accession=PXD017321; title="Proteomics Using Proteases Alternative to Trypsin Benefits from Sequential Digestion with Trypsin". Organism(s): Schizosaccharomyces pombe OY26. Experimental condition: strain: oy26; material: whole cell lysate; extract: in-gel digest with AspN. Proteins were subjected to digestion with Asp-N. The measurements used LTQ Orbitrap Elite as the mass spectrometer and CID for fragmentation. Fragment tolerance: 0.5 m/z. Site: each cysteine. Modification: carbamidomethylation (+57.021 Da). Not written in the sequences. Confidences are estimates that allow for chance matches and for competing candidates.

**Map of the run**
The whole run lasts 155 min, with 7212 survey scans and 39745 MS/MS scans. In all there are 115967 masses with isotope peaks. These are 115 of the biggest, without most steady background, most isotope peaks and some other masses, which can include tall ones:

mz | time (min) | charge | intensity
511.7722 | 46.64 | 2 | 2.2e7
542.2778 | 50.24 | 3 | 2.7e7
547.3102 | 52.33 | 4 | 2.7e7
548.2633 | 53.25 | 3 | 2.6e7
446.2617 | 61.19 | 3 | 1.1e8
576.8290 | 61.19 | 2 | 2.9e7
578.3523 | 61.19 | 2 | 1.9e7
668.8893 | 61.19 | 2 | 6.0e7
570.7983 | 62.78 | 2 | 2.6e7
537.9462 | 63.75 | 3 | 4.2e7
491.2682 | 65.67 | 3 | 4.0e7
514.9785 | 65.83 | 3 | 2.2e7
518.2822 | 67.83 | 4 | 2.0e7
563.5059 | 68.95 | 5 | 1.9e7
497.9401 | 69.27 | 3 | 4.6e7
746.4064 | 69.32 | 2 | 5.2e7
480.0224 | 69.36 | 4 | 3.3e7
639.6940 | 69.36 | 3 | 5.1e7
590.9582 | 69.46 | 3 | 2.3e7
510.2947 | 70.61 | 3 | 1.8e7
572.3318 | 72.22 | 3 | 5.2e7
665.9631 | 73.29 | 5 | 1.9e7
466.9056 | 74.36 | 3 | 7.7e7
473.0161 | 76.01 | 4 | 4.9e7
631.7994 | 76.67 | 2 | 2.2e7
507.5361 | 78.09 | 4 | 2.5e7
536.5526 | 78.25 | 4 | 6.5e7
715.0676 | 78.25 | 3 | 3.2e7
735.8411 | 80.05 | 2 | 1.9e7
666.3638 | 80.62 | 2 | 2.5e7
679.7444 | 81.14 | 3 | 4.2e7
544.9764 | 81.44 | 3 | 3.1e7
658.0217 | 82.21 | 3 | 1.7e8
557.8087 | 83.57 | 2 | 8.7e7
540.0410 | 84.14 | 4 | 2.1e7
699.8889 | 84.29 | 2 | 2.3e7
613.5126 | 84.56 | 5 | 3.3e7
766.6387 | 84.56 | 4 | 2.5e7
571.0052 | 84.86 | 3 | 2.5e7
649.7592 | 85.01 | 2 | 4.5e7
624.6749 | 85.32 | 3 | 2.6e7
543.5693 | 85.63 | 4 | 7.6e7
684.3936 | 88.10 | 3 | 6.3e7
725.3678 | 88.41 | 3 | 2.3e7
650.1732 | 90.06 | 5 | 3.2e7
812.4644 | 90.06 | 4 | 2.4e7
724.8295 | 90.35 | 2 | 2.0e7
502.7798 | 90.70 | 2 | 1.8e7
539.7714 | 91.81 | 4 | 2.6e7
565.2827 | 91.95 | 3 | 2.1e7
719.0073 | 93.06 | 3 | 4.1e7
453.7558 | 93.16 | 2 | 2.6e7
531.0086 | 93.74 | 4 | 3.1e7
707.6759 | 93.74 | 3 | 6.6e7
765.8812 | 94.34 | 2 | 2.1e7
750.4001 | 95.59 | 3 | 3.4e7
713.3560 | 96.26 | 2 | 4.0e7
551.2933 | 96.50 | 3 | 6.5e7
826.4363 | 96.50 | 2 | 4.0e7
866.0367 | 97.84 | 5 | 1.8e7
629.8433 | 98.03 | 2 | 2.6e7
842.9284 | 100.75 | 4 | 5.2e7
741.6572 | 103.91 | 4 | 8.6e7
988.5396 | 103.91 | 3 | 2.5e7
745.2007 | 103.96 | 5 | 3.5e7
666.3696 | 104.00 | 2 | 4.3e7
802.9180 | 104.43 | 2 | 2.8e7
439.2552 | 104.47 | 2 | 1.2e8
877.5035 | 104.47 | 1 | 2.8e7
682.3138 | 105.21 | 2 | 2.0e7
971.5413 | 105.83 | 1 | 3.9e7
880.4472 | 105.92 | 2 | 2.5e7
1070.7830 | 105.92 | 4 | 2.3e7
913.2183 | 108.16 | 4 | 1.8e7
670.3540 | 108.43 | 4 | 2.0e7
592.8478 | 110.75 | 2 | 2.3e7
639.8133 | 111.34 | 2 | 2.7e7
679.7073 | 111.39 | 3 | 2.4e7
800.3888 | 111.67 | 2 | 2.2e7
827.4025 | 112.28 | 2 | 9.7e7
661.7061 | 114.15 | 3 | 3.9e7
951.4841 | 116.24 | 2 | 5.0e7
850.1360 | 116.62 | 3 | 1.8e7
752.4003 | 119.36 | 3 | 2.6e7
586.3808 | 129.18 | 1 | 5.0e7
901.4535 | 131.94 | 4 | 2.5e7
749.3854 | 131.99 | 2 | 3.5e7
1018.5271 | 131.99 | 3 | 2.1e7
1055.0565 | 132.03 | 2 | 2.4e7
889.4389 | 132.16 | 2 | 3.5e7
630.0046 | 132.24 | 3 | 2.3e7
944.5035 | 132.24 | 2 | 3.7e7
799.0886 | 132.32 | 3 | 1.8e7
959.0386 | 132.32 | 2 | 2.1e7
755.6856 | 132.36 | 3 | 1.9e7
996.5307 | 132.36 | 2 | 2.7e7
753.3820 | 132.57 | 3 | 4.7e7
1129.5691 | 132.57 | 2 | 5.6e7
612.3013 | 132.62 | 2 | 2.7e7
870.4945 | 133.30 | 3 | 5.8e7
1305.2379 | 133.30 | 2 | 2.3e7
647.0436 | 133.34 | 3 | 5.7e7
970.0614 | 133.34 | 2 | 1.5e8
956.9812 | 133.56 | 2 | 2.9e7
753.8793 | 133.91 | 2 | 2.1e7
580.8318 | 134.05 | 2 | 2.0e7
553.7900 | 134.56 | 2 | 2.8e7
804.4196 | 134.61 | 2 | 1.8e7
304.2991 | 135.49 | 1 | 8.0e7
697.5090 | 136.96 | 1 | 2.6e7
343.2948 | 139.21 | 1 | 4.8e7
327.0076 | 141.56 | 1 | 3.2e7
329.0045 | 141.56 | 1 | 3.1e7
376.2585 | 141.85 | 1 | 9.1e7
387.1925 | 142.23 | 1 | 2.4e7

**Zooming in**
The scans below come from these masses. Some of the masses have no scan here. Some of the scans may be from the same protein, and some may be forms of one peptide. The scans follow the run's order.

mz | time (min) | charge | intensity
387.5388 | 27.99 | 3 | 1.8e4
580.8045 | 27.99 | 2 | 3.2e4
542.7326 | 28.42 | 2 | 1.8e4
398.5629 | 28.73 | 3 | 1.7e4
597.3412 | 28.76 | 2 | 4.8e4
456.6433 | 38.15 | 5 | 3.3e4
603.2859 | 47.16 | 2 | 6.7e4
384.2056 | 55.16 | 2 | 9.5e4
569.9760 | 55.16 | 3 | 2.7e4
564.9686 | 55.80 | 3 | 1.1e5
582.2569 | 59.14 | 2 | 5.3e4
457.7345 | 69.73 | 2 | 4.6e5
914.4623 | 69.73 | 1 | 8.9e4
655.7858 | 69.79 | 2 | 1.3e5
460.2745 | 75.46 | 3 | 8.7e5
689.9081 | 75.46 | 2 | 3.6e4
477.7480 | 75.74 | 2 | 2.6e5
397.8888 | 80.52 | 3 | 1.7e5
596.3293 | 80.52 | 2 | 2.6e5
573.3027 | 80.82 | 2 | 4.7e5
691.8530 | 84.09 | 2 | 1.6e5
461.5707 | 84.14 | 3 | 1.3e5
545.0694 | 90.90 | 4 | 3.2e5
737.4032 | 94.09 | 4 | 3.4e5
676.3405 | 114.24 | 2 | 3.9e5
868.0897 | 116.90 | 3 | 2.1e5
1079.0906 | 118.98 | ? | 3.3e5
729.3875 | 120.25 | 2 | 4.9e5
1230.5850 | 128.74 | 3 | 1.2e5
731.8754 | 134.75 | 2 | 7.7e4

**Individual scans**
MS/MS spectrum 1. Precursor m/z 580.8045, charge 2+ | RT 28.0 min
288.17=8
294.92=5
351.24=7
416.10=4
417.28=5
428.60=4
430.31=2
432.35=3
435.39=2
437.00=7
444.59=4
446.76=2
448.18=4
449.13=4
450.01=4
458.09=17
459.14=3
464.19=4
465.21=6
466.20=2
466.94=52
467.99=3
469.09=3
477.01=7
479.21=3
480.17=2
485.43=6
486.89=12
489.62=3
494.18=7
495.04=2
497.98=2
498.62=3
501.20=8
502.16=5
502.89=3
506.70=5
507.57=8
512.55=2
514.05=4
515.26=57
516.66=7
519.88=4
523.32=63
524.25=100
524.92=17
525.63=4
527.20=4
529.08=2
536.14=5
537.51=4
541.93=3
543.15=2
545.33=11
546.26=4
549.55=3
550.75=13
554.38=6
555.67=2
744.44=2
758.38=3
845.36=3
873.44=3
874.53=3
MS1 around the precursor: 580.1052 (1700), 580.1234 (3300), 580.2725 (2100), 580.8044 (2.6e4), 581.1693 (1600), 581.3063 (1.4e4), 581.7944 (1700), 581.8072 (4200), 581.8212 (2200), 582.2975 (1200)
Explained peaks:
y2	288.17
y3	417.28
y4	545.33
y8^2+	523.32
b6	744.44
b7	873.44
b8^2+	515.26
y4 isotope	546.26
Candidate peptides:
1. DTNERKERL	almost certain

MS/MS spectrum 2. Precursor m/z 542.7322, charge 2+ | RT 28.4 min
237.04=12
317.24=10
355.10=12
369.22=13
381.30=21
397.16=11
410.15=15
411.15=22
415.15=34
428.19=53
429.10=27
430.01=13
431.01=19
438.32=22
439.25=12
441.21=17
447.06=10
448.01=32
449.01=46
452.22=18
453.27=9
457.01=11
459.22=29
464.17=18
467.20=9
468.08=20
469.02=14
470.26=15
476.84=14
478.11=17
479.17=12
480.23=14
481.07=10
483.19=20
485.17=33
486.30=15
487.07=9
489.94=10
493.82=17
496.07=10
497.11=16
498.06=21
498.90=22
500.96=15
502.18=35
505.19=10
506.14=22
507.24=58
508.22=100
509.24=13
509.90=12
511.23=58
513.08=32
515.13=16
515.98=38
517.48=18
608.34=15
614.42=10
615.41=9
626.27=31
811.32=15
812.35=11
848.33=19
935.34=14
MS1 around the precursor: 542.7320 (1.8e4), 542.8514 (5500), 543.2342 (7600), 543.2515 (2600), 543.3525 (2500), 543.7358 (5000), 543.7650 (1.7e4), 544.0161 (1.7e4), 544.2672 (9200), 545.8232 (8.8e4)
Explained peaks:
y2	237.04
y4	452.22
y6	626.27
y8	811.32
y10^2+	485.17
b5	459.22
b9	848.33
b10	935.34
b5-H2O	441.21
Candidate peptides:
1. DGTGQSSSKSM	almost certain

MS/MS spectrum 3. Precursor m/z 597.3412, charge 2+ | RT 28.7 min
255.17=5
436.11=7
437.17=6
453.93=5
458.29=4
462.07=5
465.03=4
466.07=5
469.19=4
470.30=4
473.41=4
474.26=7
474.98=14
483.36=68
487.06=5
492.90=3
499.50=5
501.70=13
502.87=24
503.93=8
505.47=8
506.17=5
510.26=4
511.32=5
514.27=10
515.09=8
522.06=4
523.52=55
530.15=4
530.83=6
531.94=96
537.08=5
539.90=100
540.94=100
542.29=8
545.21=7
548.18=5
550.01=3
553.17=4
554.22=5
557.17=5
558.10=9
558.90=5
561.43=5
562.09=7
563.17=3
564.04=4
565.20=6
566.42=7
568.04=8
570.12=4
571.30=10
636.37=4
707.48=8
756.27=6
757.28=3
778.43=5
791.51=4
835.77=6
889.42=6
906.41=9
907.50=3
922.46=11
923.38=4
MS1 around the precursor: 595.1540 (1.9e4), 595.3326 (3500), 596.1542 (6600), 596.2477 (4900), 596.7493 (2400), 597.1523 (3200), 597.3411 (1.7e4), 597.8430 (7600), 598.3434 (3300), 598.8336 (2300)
Explained peaks:
y4	473.41
y5	636.37
y6	707.48
y8	922.46
y9^2+	539.90
b4	487.06
b5	558.10
b7	778.43
b8	906.41
b9^2+	531.94
b2-NH3	255.17
b4-H2O	469.19
b4-NH3	470.30
b8-NH3	889.42
b8 isotope	907.50
y8 isotope	923.38
Candidate peptides:
1. DRSKAYGKRL	almost certain

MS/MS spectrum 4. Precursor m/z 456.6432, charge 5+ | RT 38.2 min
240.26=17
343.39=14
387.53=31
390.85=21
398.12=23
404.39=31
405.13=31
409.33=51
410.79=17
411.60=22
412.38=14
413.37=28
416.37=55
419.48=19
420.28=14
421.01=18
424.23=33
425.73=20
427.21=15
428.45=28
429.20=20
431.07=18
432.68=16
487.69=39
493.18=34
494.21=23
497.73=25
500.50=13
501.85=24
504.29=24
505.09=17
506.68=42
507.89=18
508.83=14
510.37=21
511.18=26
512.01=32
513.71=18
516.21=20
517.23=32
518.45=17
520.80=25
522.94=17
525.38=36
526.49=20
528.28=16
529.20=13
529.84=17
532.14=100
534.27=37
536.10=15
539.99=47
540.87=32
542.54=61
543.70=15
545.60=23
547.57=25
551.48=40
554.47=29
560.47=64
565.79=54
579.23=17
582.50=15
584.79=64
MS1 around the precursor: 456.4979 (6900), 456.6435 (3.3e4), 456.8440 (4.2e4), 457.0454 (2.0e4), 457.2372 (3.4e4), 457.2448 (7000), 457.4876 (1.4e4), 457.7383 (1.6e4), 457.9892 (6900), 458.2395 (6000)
Explained peaks: none made
Candidate peptides: no peptide assigned

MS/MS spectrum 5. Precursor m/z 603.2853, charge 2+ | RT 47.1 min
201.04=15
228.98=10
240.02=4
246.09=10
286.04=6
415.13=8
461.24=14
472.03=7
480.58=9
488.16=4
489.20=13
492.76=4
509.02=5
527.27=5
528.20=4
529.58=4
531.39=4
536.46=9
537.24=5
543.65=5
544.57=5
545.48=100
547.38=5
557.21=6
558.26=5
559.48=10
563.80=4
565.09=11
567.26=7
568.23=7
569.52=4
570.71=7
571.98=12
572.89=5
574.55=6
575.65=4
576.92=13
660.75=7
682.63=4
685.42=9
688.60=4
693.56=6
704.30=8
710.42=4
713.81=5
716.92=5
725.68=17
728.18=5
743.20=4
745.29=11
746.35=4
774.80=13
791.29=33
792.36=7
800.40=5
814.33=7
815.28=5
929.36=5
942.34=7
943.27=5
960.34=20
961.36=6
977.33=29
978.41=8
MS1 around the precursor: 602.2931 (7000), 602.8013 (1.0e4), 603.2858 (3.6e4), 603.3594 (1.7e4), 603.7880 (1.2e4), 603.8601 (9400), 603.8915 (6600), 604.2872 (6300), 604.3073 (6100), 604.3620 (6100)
Explained peaks:
y2	246.09
y4	461.24
y6	704.30
y7	791.29
y9	977.33
y9^2+	489.20
y10^2+	545.48
b2	228.98
b3	286.04
b4	415.13
b7	745.29
b9	960.34
b7-NH3	728.18
b8-H2O	814.33
b9-H2O	942.34
a2	201.04
b7 isotope	746.35
y7 isotope	792.36
b9 isotope	961.36
y9 isotope	978.41
Candidate peptides:
1. DLGESNESQKV	almost certain

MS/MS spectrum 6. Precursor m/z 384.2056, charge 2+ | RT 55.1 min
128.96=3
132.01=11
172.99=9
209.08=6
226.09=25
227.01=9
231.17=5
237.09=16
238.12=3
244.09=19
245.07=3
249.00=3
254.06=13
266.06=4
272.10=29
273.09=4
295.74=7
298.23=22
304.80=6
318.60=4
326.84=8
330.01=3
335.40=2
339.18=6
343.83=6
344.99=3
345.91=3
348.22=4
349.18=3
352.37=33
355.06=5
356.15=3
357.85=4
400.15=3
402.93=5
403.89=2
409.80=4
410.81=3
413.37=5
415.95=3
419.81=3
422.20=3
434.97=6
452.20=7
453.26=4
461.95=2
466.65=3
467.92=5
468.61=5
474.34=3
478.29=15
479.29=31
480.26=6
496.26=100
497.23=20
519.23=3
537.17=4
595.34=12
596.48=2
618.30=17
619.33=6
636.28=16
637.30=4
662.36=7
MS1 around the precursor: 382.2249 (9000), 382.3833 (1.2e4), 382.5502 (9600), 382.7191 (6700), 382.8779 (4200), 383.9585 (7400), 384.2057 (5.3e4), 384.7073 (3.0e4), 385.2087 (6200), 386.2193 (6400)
Explained peaks:
y1	132.01
y2	231.17
y4	496.26
y5	595.34
y5^2+	298.23
b2	172.99
b3	272.10
b4	400.15
b5	537.17
b6	636.28
y4-H2O	478.29
y4-NH3	479.29
b3-H2O	254.06
b5-H2O	519.23
b6-H2O	618.30
a3	244.09
y4-NH3 isotope	480.26
y4 isotope	497.23
y5 isotope	596.48
b6 isotope	637.30
Candidate peptides:
1. DGVQHVL	almost certain

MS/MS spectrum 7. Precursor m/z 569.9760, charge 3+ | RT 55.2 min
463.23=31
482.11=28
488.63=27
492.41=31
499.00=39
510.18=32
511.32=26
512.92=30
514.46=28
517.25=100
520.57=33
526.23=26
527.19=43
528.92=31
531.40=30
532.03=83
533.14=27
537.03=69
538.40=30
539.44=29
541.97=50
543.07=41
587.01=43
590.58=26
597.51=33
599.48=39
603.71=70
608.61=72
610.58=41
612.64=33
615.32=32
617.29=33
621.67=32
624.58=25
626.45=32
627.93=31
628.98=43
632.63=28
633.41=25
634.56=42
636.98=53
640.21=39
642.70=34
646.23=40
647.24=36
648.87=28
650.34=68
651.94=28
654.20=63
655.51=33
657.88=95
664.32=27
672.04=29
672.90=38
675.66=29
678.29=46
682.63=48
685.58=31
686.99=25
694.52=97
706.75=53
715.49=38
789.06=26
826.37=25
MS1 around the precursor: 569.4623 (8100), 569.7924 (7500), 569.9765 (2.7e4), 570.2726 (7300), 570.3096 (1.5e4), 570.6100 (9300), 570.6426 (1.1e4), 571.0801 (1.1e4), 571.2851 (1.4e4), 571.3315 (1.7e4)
Explained peaks: none made
Candidate peptides: not identified

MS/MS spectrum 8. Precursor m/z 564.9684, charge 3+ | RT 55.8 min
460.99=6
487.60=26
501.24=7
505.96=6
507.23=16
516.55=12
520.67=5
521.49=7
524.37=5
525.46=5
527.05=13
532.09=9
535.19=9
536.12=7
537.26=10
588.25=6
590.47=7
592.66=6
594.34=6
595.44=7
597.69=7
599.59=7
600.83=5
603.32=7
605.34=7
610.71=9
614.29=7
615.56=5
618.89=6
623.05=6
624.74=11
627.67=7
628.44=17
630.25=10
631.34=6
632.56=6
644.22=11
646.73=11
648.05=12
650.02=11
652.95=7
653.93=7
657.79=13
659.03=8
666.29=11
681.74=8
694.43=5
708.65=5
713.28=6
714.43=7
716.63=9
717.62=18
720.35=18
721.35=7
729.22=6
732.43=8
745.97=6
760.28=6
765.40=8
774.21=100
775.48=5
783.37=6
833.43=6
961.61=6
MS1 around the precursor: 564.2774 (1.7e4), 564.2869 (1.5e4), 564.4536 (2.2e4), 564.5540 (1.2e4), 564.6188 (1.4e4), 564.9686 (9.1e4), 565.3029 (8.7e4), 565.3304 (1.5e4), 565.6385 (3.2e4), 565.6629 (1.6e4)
Explained peaks:
y6	732.43
y8^2+	487.60
b6	720.35
b7	833.43
b8	961.61
b12^2+	717.62
b13^2+	774.21
b13^3+	516.55
b6 isotope	721.35
Candidate peptides:
1. DTFRAELKKSQELQ	almost certain

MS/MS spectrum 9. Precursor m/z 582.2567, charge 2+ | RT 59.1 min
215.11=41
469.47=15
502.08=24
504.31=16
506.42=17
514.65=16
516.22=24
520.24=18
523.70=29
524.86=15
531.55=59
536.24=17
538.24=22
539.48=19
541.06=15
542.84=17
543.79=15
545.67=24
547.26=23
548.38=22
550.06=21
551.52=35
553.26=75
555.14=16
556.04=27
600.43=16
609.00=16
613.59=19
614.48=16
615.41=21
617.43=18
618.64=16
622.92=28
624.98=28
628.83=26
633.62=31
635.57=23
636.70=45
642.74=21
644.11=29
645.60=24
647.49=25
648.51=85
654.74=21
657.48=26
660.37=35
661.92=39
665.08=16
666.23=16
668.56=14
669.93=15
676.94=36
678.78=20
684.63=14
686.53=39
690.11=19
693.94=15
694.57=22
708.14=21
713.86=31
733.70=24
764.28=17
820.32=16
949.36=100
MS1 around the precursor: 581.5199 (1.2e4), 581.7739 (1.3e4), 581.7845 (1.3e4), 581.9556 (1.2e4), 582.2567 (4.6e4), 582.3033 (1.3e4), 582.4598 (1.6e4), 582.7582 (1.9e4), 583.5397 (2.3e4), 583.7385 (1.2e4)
Explained peaks:
y2	215.11
y4	504.31
y5	633.62
y6	764.28
b5	531.55
b6	660.37
b7	820.32
b8	949.36
Candidate peptides:
1. DGKVMECEPV	almost certain

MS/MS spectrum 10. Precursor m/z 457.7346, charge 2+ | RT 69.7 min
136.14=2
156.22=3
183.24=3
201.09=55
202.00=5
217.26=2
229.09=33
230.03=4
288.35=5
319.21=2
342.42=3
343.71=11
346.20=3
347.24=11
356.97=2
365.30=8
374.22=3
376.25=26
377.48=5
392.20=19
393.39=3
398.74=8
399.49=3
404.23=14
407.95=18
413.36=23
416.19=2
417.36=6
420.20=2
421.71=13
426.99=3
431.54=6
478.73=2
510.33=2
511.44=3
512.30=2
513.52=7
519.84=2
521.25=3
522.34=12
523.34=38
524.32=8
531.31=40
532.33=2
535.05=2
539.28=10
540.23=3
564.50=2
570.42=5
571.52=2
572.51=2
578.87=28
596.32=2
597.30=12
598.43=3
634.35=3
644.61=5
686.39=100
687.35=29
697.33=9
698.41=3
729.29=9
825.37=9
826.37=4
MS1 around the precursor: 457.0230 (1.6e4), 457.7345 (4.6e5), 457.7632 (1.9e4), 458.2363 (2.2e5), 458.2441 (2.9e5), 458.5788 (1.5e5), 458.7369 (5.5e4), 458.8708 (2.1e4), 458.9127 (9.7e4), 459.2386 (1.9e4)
Explained peaks:
y3	319.21
y4	376.25
y5	523.34
y6	686.39
y6^2+	343.71
b2	229.09
b3	392.20
b4	539.28
b5	596.32
b6	697.33
b7	825.37
b7^2+	413.36
b3-H2O	374.22
b4-H2O	521.25
a2	201.09
imm(Y)	136.14
b3 isotope	393.39
y5 isotope	524.32
b4 isotope	540.23
y6 isotope	687.35
b6 isotope	698.41
b7 isotope	826.37
Candidate peptides:
1. DIYFGTKA	almost certain

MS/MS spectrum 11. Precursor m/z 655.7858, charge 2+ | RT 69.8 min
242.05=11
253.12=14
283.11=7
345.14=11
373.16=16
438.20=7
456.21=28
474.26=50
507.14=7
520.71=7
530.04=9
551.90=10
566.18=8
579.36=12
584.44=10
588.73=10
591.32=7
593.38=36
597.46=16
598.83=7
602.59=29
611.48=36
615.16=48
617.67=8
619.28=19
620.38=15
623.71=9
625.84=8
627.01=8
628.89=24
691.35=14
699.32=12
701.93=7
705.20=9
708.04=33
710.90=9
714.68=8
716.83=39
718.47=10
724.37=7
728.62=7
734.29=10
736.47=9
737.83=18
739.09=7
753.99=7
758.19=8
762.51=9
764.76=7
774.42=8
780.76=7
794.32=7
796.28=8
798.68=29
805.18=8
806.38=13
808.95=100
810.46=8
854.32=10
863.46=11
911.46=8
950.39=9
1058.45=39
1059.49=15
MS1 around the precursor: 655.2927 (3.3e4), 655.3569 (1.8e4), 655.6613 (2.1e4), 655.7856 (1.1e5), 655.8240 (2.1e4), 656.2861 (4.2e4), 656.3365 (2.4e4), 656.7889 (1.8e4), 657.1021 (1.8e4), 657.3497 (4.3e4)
Explained peaks:
y2	253.12
y7	863.46
y8	950.39
b7	691.35
b8	854.32
b9	911.46
b10	1058.45
b11^2+	611.48
b3-H2O	242.05
b10 isotope	1059.49
Candidate peptides:
1. DGSTSSRYGFYA	almost certain

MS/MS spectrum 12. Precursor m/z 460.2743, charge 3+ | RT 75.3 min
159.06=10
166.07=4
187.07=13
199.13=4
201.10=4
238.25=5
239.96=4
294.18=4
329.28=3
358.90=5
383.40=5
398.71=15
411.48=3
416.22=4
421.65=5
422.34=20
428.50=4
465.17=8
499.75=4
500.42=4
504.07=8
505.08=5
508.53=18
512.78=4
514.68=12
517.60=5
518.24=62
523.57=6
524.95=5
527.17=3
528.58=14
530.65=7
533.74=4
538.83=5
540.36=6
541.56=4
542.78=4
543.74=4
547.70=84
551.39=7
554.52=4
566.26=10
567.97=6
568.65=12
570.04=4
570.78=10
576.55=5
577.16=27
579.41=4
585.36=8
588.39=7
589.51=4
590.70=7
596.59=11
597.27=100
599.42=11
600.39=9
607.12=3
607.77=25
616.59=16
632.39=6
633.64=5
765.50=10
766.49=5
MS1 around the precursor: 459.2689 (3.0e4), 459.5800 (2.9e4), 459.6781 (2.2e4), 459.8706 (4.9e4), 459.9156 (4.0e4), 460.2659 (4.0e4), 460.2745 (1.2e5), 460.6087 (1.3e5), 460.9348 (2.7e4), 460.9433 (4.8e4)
Explained peaks:
y1	166.07
y2	294.18
y4	540.36
y6	765.50
y6^2+	383.40
y8^2+	504.07
y9^2+	547.70
y10^2+	597.27
b2	187.07
b11^2+	607.77
a2	159.06
y6 isotope	766.49
Candidate peptides:
1. DAVSKLPKFVKF	almost certain

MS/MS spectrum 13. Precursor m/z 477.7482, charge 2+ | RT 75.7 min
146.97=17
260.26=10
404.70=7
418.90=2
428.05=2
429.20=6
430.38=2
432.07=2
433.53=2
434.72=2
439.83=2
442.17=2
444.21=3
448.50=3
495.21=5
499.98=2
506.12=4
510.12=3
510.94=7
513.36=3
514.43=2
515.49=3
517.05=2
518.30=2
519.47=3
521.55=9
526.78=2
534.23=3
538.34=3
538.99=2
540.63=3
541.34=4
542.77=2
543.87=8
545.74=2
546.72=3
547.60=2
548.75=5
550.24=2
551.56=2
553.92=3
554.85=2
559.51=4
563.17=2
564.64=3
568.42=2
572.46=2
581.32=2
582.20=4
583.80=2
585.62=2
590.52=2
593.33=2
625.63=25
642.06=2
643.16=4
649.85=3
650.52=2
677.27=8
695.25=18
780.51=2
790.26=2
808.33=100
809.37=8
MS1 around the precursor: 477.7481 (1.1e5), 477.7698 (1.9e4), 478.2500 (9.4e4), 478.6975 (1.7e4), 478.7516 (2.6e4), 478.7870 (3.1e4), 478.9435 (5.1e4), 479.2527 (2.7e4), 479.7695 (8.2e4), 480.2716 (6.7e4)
Explained peaks:
y1	146.97
y2	260.26
b4	495.21
b5	582.20
b6	695.25
b7	808.33
b6-H2O	677.27
b7 isotope	809.37
Candidate peptides:
1. DHLESLIQ	almost certain

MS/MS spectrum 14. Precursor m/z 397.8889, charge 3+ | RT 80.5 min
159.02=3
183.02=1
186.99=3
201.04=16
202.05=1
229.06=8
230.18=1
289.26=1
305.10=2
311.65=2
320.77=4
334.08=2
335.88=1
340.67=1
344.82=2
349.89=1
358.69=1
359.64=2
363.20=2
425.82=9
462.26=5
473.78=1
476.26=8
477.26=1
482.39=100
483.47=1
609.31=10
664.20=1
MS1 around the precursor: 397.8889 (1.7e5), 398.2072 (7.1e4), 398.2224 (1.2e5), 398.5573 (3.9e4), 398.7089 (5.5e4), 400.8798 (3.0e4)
Explained peaks:
y4	476.26
y7^2+	425.82
y8^2+	482.39
b2	229.06
a2	201.04
y4 isotope	477.26
Candidate peptides:
1. DLIRSMLRST	highly likely

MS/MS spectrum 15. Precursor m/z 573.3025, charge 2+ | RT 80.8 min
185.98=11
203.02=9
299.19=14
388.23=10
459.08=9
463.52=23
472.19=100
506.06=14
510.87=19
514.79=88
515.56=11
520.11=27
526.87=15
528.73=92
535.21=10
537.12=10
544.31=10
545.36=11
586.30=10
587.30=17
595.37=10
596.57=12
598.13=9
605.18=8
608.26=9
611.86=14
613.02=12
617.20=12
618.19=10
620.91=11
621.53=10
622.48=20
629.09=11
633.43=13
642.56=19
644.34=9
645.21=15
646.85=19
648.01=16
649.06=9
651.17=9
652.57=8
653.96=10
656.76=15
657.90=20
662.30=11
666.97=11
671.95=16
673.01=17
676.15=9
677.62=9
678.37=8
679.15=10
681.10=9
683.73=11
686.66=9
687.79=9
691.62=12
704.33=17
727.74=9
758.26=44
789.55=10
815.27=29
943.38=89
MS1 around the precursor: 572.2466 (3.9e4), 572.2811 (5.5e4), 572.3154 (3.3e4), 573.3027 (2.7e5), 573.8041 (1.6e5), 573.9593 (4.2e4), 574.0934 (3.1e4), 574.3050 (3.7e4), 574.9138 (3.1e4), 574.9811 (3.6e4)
Explained peaks:
y2	203.02
y4	388.23
y7	789.55
b5	645.21
b6	758.26
b7	815.27
b8	943.38
b8^2+	472.19
b9^2+	528.73
Candidate peptides:
1. DLQCQLGKLA	almost certain

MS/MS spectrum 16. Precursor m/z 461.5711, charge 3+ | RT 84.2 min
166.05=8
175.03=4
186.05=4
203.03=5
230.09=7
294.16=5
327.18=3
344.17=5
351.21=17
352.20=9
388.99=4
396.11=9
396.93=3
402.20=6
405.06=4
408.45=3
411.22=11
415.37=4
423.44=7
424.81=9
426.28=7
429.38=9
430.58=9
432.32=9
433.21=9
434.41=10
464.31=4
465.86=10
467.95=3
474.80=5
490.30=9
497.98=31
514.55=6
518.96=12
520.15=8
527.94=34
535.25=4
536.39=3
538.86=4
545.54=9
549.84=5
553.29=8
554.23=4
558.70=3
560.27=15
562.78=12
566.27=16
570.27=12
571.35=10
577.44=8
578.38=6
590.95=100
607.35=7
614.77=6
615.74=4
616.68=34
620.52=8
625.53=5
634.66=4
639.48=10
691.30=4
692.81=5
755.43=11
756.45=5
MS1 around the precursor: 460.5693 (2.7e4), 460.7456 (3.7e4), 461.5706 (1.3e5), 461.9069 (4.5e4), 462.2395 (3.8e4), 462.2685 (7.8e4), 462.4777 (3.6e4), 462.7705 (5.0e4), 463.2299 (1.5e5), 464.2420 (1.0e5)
Explained peaks:
y2	294.16
y4	535.25
y7^2+	432.32
y8^2+	497.98
y9^2+	562.78
y10^2+	590.95
b2	203.03
b6	607.35
b8^2+	424.81
b10^2+	545.54
a2	175.03
Candidate peptides:
1. DSGEMSLQKLFK	almost certain

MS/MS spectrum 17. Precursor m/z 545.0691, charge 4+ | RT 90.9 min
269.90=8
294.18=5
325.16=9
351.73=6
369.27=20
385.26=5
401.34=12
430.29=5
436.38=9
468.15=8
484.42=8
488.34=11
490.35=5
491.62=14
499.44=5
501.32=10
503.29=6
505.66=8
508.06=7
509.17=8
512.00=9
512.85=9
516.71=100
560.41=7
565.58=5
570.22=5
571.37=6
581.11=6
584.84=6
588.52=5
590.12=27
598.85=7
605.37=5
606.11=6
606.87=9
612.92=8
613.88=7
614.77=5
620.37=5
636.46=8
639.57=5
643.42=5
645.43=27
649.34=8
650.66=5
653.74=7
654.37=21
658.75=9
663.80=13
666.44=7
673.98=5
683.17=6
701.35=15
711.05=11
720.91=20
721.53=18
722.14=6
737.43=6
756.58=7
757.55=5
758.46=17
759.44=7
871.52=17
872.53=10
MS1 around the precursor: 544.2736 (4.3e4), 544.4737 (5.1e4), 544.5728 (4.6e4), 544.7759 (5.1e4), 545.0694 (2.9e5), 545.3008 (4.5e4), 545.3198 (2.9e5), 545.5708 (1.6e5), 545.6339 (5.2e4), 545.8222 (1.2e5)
Explained peaks:
y3	401.34
y5	666.44
y6	737.43
y6^2+	369.27
y10^2+	590.12
y13^3+	512.00
b3	385.26
b6	758.46
b7	871.52
b11^2+	663.80
b12^2+	720.91
b13^2+	756.58
y5-NH3	649.34
b7^2+ or y11^3+	436.38
y11^2+ or b11-H2O^2+	654.37
b6 isotope	759.44
b7 isotope	872.53
Candidate peptides:
1. DLRPYLLKLNVDAQHRLL	almost certain

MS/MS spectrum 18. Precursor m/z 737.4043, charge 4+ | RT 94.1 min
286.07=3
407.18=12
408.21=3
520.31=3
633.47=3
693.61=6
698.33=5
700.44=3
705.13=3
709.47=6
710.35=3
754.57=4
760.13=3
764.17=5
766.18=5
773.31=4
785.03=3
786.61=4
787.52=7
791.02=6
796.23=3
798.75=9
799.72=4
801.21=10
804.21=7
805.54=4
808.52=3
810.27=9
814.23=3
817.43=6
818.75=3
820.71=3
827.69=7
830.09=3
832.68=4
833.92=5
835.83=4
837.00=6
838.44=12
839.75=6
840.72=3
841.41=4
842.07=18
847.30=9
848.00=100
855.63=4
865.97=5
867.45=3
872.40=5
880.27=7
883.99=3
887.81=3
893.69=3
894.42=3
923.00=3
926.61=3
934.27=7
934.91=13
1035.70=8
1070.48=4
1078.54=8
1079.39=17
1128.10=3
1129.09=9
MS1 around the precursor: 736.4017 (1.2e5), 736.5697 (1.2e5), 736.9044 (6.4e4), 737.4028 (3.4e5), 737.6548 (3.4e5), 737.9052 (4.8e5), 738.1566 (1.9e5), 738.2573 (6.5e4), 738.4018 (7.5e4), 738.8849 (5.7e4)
Explained peaks:
y3	407.18
y4	520.31
y5	633.47
y8	894.42
b3	286.07
b24^3+	810.27
y22-H2O^3+ or y22-NH3^3+	801.21
y3 isotope	408.21
Candidate peptides:
1. DGLVSGKFSKPSKIGLLNNPSSSILPYQ	highly likely

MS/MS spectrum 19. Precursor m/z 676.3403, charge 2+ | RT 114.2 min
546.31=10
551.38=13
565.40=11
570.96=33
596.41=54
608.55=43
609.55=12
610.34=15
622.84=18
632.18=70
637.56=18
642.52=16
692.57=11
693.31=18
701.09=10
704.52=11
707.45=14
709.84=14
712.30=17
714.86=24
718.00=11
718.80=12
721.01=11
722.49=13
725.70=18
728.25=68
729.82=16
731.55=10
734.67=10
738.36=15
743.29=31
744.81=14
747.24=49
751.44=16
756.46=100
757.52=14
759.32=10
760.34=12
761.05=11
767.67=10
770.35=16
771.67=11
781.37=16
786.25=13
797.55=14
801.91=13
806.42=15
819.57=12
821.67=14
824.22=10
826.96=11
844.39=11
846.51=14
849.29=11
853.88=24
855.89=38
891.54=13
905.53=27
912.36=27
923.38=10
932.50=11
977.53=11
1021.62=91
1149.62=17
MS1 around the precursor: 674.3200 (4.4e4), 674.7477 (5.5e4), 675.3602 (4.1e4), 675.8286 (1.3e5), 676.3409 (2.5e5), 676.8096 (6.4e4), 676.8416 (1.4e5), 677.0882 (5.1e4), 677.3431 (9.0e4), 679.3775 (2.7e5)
Explained peaks:
y5	546.31
y7	756.46
y10	1021.62
b6	596.41
b7	693.31
b8	806.42
b9	905.53
y11 or b11	1149.62
y7 isotope	757.52
Candidate peptides:
1. DSQPPAPLVEDLA	almost certain

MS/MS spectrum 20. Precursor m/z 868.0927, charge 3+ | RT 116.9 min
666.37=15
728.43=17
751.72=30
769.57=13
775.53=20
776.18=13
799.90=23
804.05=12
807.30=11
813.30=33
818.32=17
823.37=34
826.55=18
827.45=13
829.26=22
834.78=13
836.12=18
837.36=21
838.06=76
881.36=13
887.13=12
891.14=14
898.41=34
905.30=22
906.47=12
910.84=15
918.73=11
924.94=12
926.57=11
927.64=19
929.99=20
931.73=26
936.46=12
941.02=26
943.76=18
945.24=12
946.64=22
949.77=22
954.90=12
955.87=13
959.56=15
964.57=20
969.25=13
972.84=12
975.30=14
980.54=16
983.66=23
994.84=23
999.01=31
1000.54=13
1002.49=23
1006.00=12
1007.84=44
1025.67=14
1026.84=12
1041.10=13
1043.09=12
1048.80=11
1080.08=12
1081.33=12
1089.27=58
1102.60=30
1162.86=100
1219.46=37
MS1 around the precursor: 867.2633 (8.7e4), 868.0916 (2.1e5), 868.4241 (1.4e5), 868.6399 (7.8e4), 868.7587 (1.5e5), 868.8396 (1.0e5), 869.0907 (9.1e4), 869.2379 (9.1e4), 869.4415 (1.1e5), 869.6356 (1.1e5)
Explained peaks:
b13^2+	751.72
b14^2+	799.90
b18^2+	1007.84
b19^2+	1089.27
b20^2+	1162.86
b21^2+	1219.46
b21^3+	813.30
Candidate peptides:
1. DGKVMECEPVDKLPLSQSYFIF	highly likely

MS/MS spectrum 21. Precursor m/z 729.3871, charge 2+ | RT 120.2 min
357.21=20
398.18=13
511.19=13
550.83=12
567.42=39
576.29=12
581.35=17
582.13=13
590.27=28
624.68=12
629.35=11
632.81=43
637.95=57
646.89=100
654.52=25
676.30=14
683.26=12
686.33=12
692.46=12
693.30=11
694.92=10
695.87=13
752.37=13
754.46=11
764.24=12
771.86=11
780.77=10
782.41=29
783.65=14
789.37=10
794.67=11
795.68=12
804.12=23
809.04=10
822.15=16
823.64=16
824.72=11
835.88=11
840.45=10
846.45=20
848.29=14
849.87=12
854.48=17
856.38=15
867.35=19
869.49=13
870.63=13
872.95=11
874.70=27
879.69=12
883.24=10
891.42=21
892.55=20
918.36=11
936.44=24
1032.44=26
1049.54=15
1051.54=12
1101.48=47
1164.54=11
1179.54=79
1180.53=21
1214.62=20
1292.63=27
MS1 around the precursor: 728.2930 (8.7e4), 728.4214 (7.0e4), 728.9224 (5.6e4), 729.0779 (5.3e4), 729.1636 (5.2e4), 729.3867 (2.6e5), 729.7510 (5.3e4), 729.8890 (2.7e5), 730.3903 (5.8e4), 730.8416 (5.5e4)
Explained peaks:
y5	676.30
y7	891.42
y9	1101.48
y10	1214.62
b3	357.21
b5	567.42
b7	782.41
b8	869.49
b9	1032.44
b10	1179.54
b11	1292.63
b11^2+	646.89
b11-H2O^2+	637.95
a7	754.46
b10 isotope	1180.53
Candidate peptides:
1. DKLPLSQSYFIF	almost certain

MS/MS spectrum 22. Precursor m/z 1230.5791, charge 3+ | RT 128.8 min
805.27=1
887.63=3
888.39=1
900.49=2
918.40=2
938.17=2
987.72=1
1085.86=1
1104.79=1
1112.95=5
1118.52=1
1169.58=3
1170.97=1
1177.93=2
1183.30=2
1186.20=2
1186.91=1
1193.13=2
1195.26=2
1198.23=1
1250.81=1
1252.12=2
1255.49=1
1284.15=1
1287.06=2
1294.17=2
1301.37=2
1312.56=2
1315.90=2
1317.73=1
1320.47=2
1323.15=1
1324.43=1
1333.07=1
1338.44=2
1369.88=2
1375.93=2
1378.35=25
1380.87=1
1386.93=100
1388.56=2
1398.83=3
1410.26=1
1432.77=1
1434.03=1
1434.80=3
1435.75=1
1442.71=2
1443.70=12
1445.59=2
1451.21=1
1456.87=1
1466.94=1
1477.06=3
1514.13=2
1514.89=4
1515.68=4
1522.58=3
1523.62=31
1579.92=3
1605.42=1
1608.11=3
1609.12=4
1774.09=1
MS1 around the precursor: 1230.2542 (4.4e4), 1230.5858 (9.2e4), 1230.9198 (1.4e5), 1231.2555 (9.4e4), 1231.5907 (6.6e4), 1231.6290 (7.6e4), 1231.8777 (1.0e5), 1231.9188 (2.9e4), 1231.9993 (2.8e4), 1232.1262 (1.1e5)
Explained peaks:
y19^2+	1112.95
y20^2+	1169.58
y23^2+	1338.44
y24^2+	1386.93
y25^2+	1443.70
y26^2+	1523.62
y27^2+	1579.92
y28^2+	1608.11
Candidate peptides:
1. DEETGICIPSSYISYVTPIMSPKLWSEARNMN(deam)	less likely
2. DEETGICIPSSYISYVTPIMSPKLWSEARN(deam)MN	less likely

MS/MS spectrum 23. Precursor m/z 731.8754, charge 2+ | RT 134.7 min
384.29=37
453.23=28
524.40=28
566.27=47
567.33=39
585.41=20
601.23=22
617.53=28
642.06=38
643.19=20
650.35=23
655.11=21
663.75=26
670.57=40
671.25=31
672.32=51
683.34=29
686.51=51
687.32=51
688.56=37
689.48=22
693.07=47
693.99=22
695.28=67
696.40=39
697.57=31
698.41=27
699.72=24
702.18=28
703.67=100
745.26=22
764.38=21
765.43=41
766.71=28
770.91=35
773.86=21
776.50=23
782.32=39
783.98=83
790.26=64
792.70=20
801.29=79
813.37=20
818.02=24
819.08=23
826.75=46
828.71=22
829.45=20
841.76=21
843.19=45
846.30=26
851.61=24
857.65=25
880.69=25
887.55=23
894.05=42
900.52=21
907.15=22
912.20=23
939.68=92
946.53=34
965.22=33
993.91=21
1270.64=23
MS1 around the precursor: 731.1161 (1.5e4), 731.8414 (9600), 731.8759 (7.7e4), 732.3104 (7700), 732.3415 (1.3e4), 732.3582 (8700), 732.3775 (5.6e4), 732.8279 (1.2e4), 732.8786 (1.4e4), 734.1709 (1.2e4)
Explained peaks:
y5	524.40
y8	765.43
b5	585.41
b8	826.75
b9	939.68
b12	1270.64
b4-NH3	453.23
Candidate peptides:
1. DILQDLGAISMISS	highly likely

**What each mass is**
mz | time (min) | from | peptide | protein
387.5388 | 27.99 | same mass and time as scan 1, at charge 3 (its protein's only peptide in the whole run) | DTNERKERL | SPAC222.17 (rests on one peptide)
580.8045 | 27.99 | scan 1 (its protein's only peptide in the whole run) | DTNERKERL | SPAC222.17 (rests on one peptide)
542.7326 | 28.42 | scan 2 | DGTGQSSSKSM | ure1
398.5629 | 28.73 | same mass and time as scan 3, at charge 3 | DRSKAYGKRL | ure1
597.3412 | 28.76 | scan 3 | DRSKAYGKRL | ure1
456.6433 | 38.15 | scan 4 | unassigned | -
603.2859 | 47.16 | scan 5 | DLGESNESQKV | arm1
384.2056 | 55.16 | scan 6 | DGVQHVL | skb1
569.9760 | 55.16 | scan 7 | unassigned | -
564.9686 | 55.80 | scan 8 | DTFRAELKKSQELQ | tim44
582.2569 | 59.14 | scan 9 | DGKVMECEPV | ure1
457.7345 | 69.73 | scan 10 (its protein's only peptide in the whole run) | DIYFGTKA | SPAC1B3.01c (rests on one peptide)
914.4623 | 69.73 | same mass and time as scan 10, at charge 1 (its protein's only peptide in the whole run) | DIYFGTKA | SPAC1B3.01c (rests on one peptide)
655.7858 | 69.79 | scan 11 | DGSTSSRYGFYA | tim44
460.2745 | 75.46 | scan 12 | DAVSKLPKFVKF | arm1
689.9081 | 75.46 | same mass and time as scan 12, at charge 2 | DAVSKLPKFVKF | arm1
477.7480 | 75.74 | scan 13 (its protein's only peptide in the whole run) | DHLESLIQ | SPBC21C3.15c (rests on one peptide)
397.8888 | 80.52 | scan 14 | DLIRSMLRST | ure1
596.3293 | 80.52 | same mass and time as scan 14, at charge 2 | DLIRSMLRST | ure1
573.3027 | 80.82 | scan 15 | DLQCQLGKLA | ubp14
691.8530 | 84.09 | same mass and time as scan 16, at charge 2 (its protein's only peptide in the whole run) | DSGEMSLQKLFK | let1 (rests on one peptide)
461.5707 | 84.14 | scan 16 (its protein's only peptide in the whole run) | DSGEMSLQKLFK | let1 (rests on one peptide)
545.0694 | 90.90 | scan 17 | DLRPYLLKLNVDAQHRLL | arm1
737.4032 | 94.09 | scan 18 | DGLVSGKFSKPSKIGLLNNPSSSILPYQ | ubp14
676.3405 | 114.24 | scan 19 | DSQPPAPLVEDLA | skb1
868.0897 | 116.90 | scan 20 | DGKVMECEPVDKLPLSQSYFIF | ure1
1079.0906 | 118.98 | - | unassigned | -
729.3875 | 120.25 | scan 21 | DKLPLSQSYFIF | ure1
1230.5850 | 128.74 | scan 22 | DEETGICIPSSYISYVTPIMSPKLWSEARNMN(deam) (only a guess) | skb1, if the peptide is right
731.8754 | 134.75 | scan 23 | DILQDLGAISMISS | ure1

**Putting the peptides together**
- Scans 2, 3, 9, 14, 20, 21 and 23: 7 peptides of Urease (ure1, O00084). These scans cover residues 185-194, 320-330, 445-454, 616-629 and 814-835 of its 835 residues.
- Scans 5, 12 and 17: 3 peptides of N-terminal acetyltransferase B complex subunit arm1 (arm1, Q9Y809). These scans cover residues 300-317, 324-334 and 800-811 of its 811 residues.
- Scans 6 and 19: 2 peptides of Protein arginine N-methyltransferase skb1 (skb1, P78963). These scans cover residues 261-273 and 418-424 of its 625 residues. Scan 22 may belong here too.
- Scans 8 and 11: 2 peptides of Mitochondrial import inner membrane translocase subunit tim44 (tim44, O60084). These scans cover residues 41-54 and 158-169 of its 427 residues.
- Scans 15 and 18: 2 peptides of Ubiquitin carboxyl-terminal hydrolase 14 (ubp14, Q11119). These scans cover residues 345-382 of its 775 residues.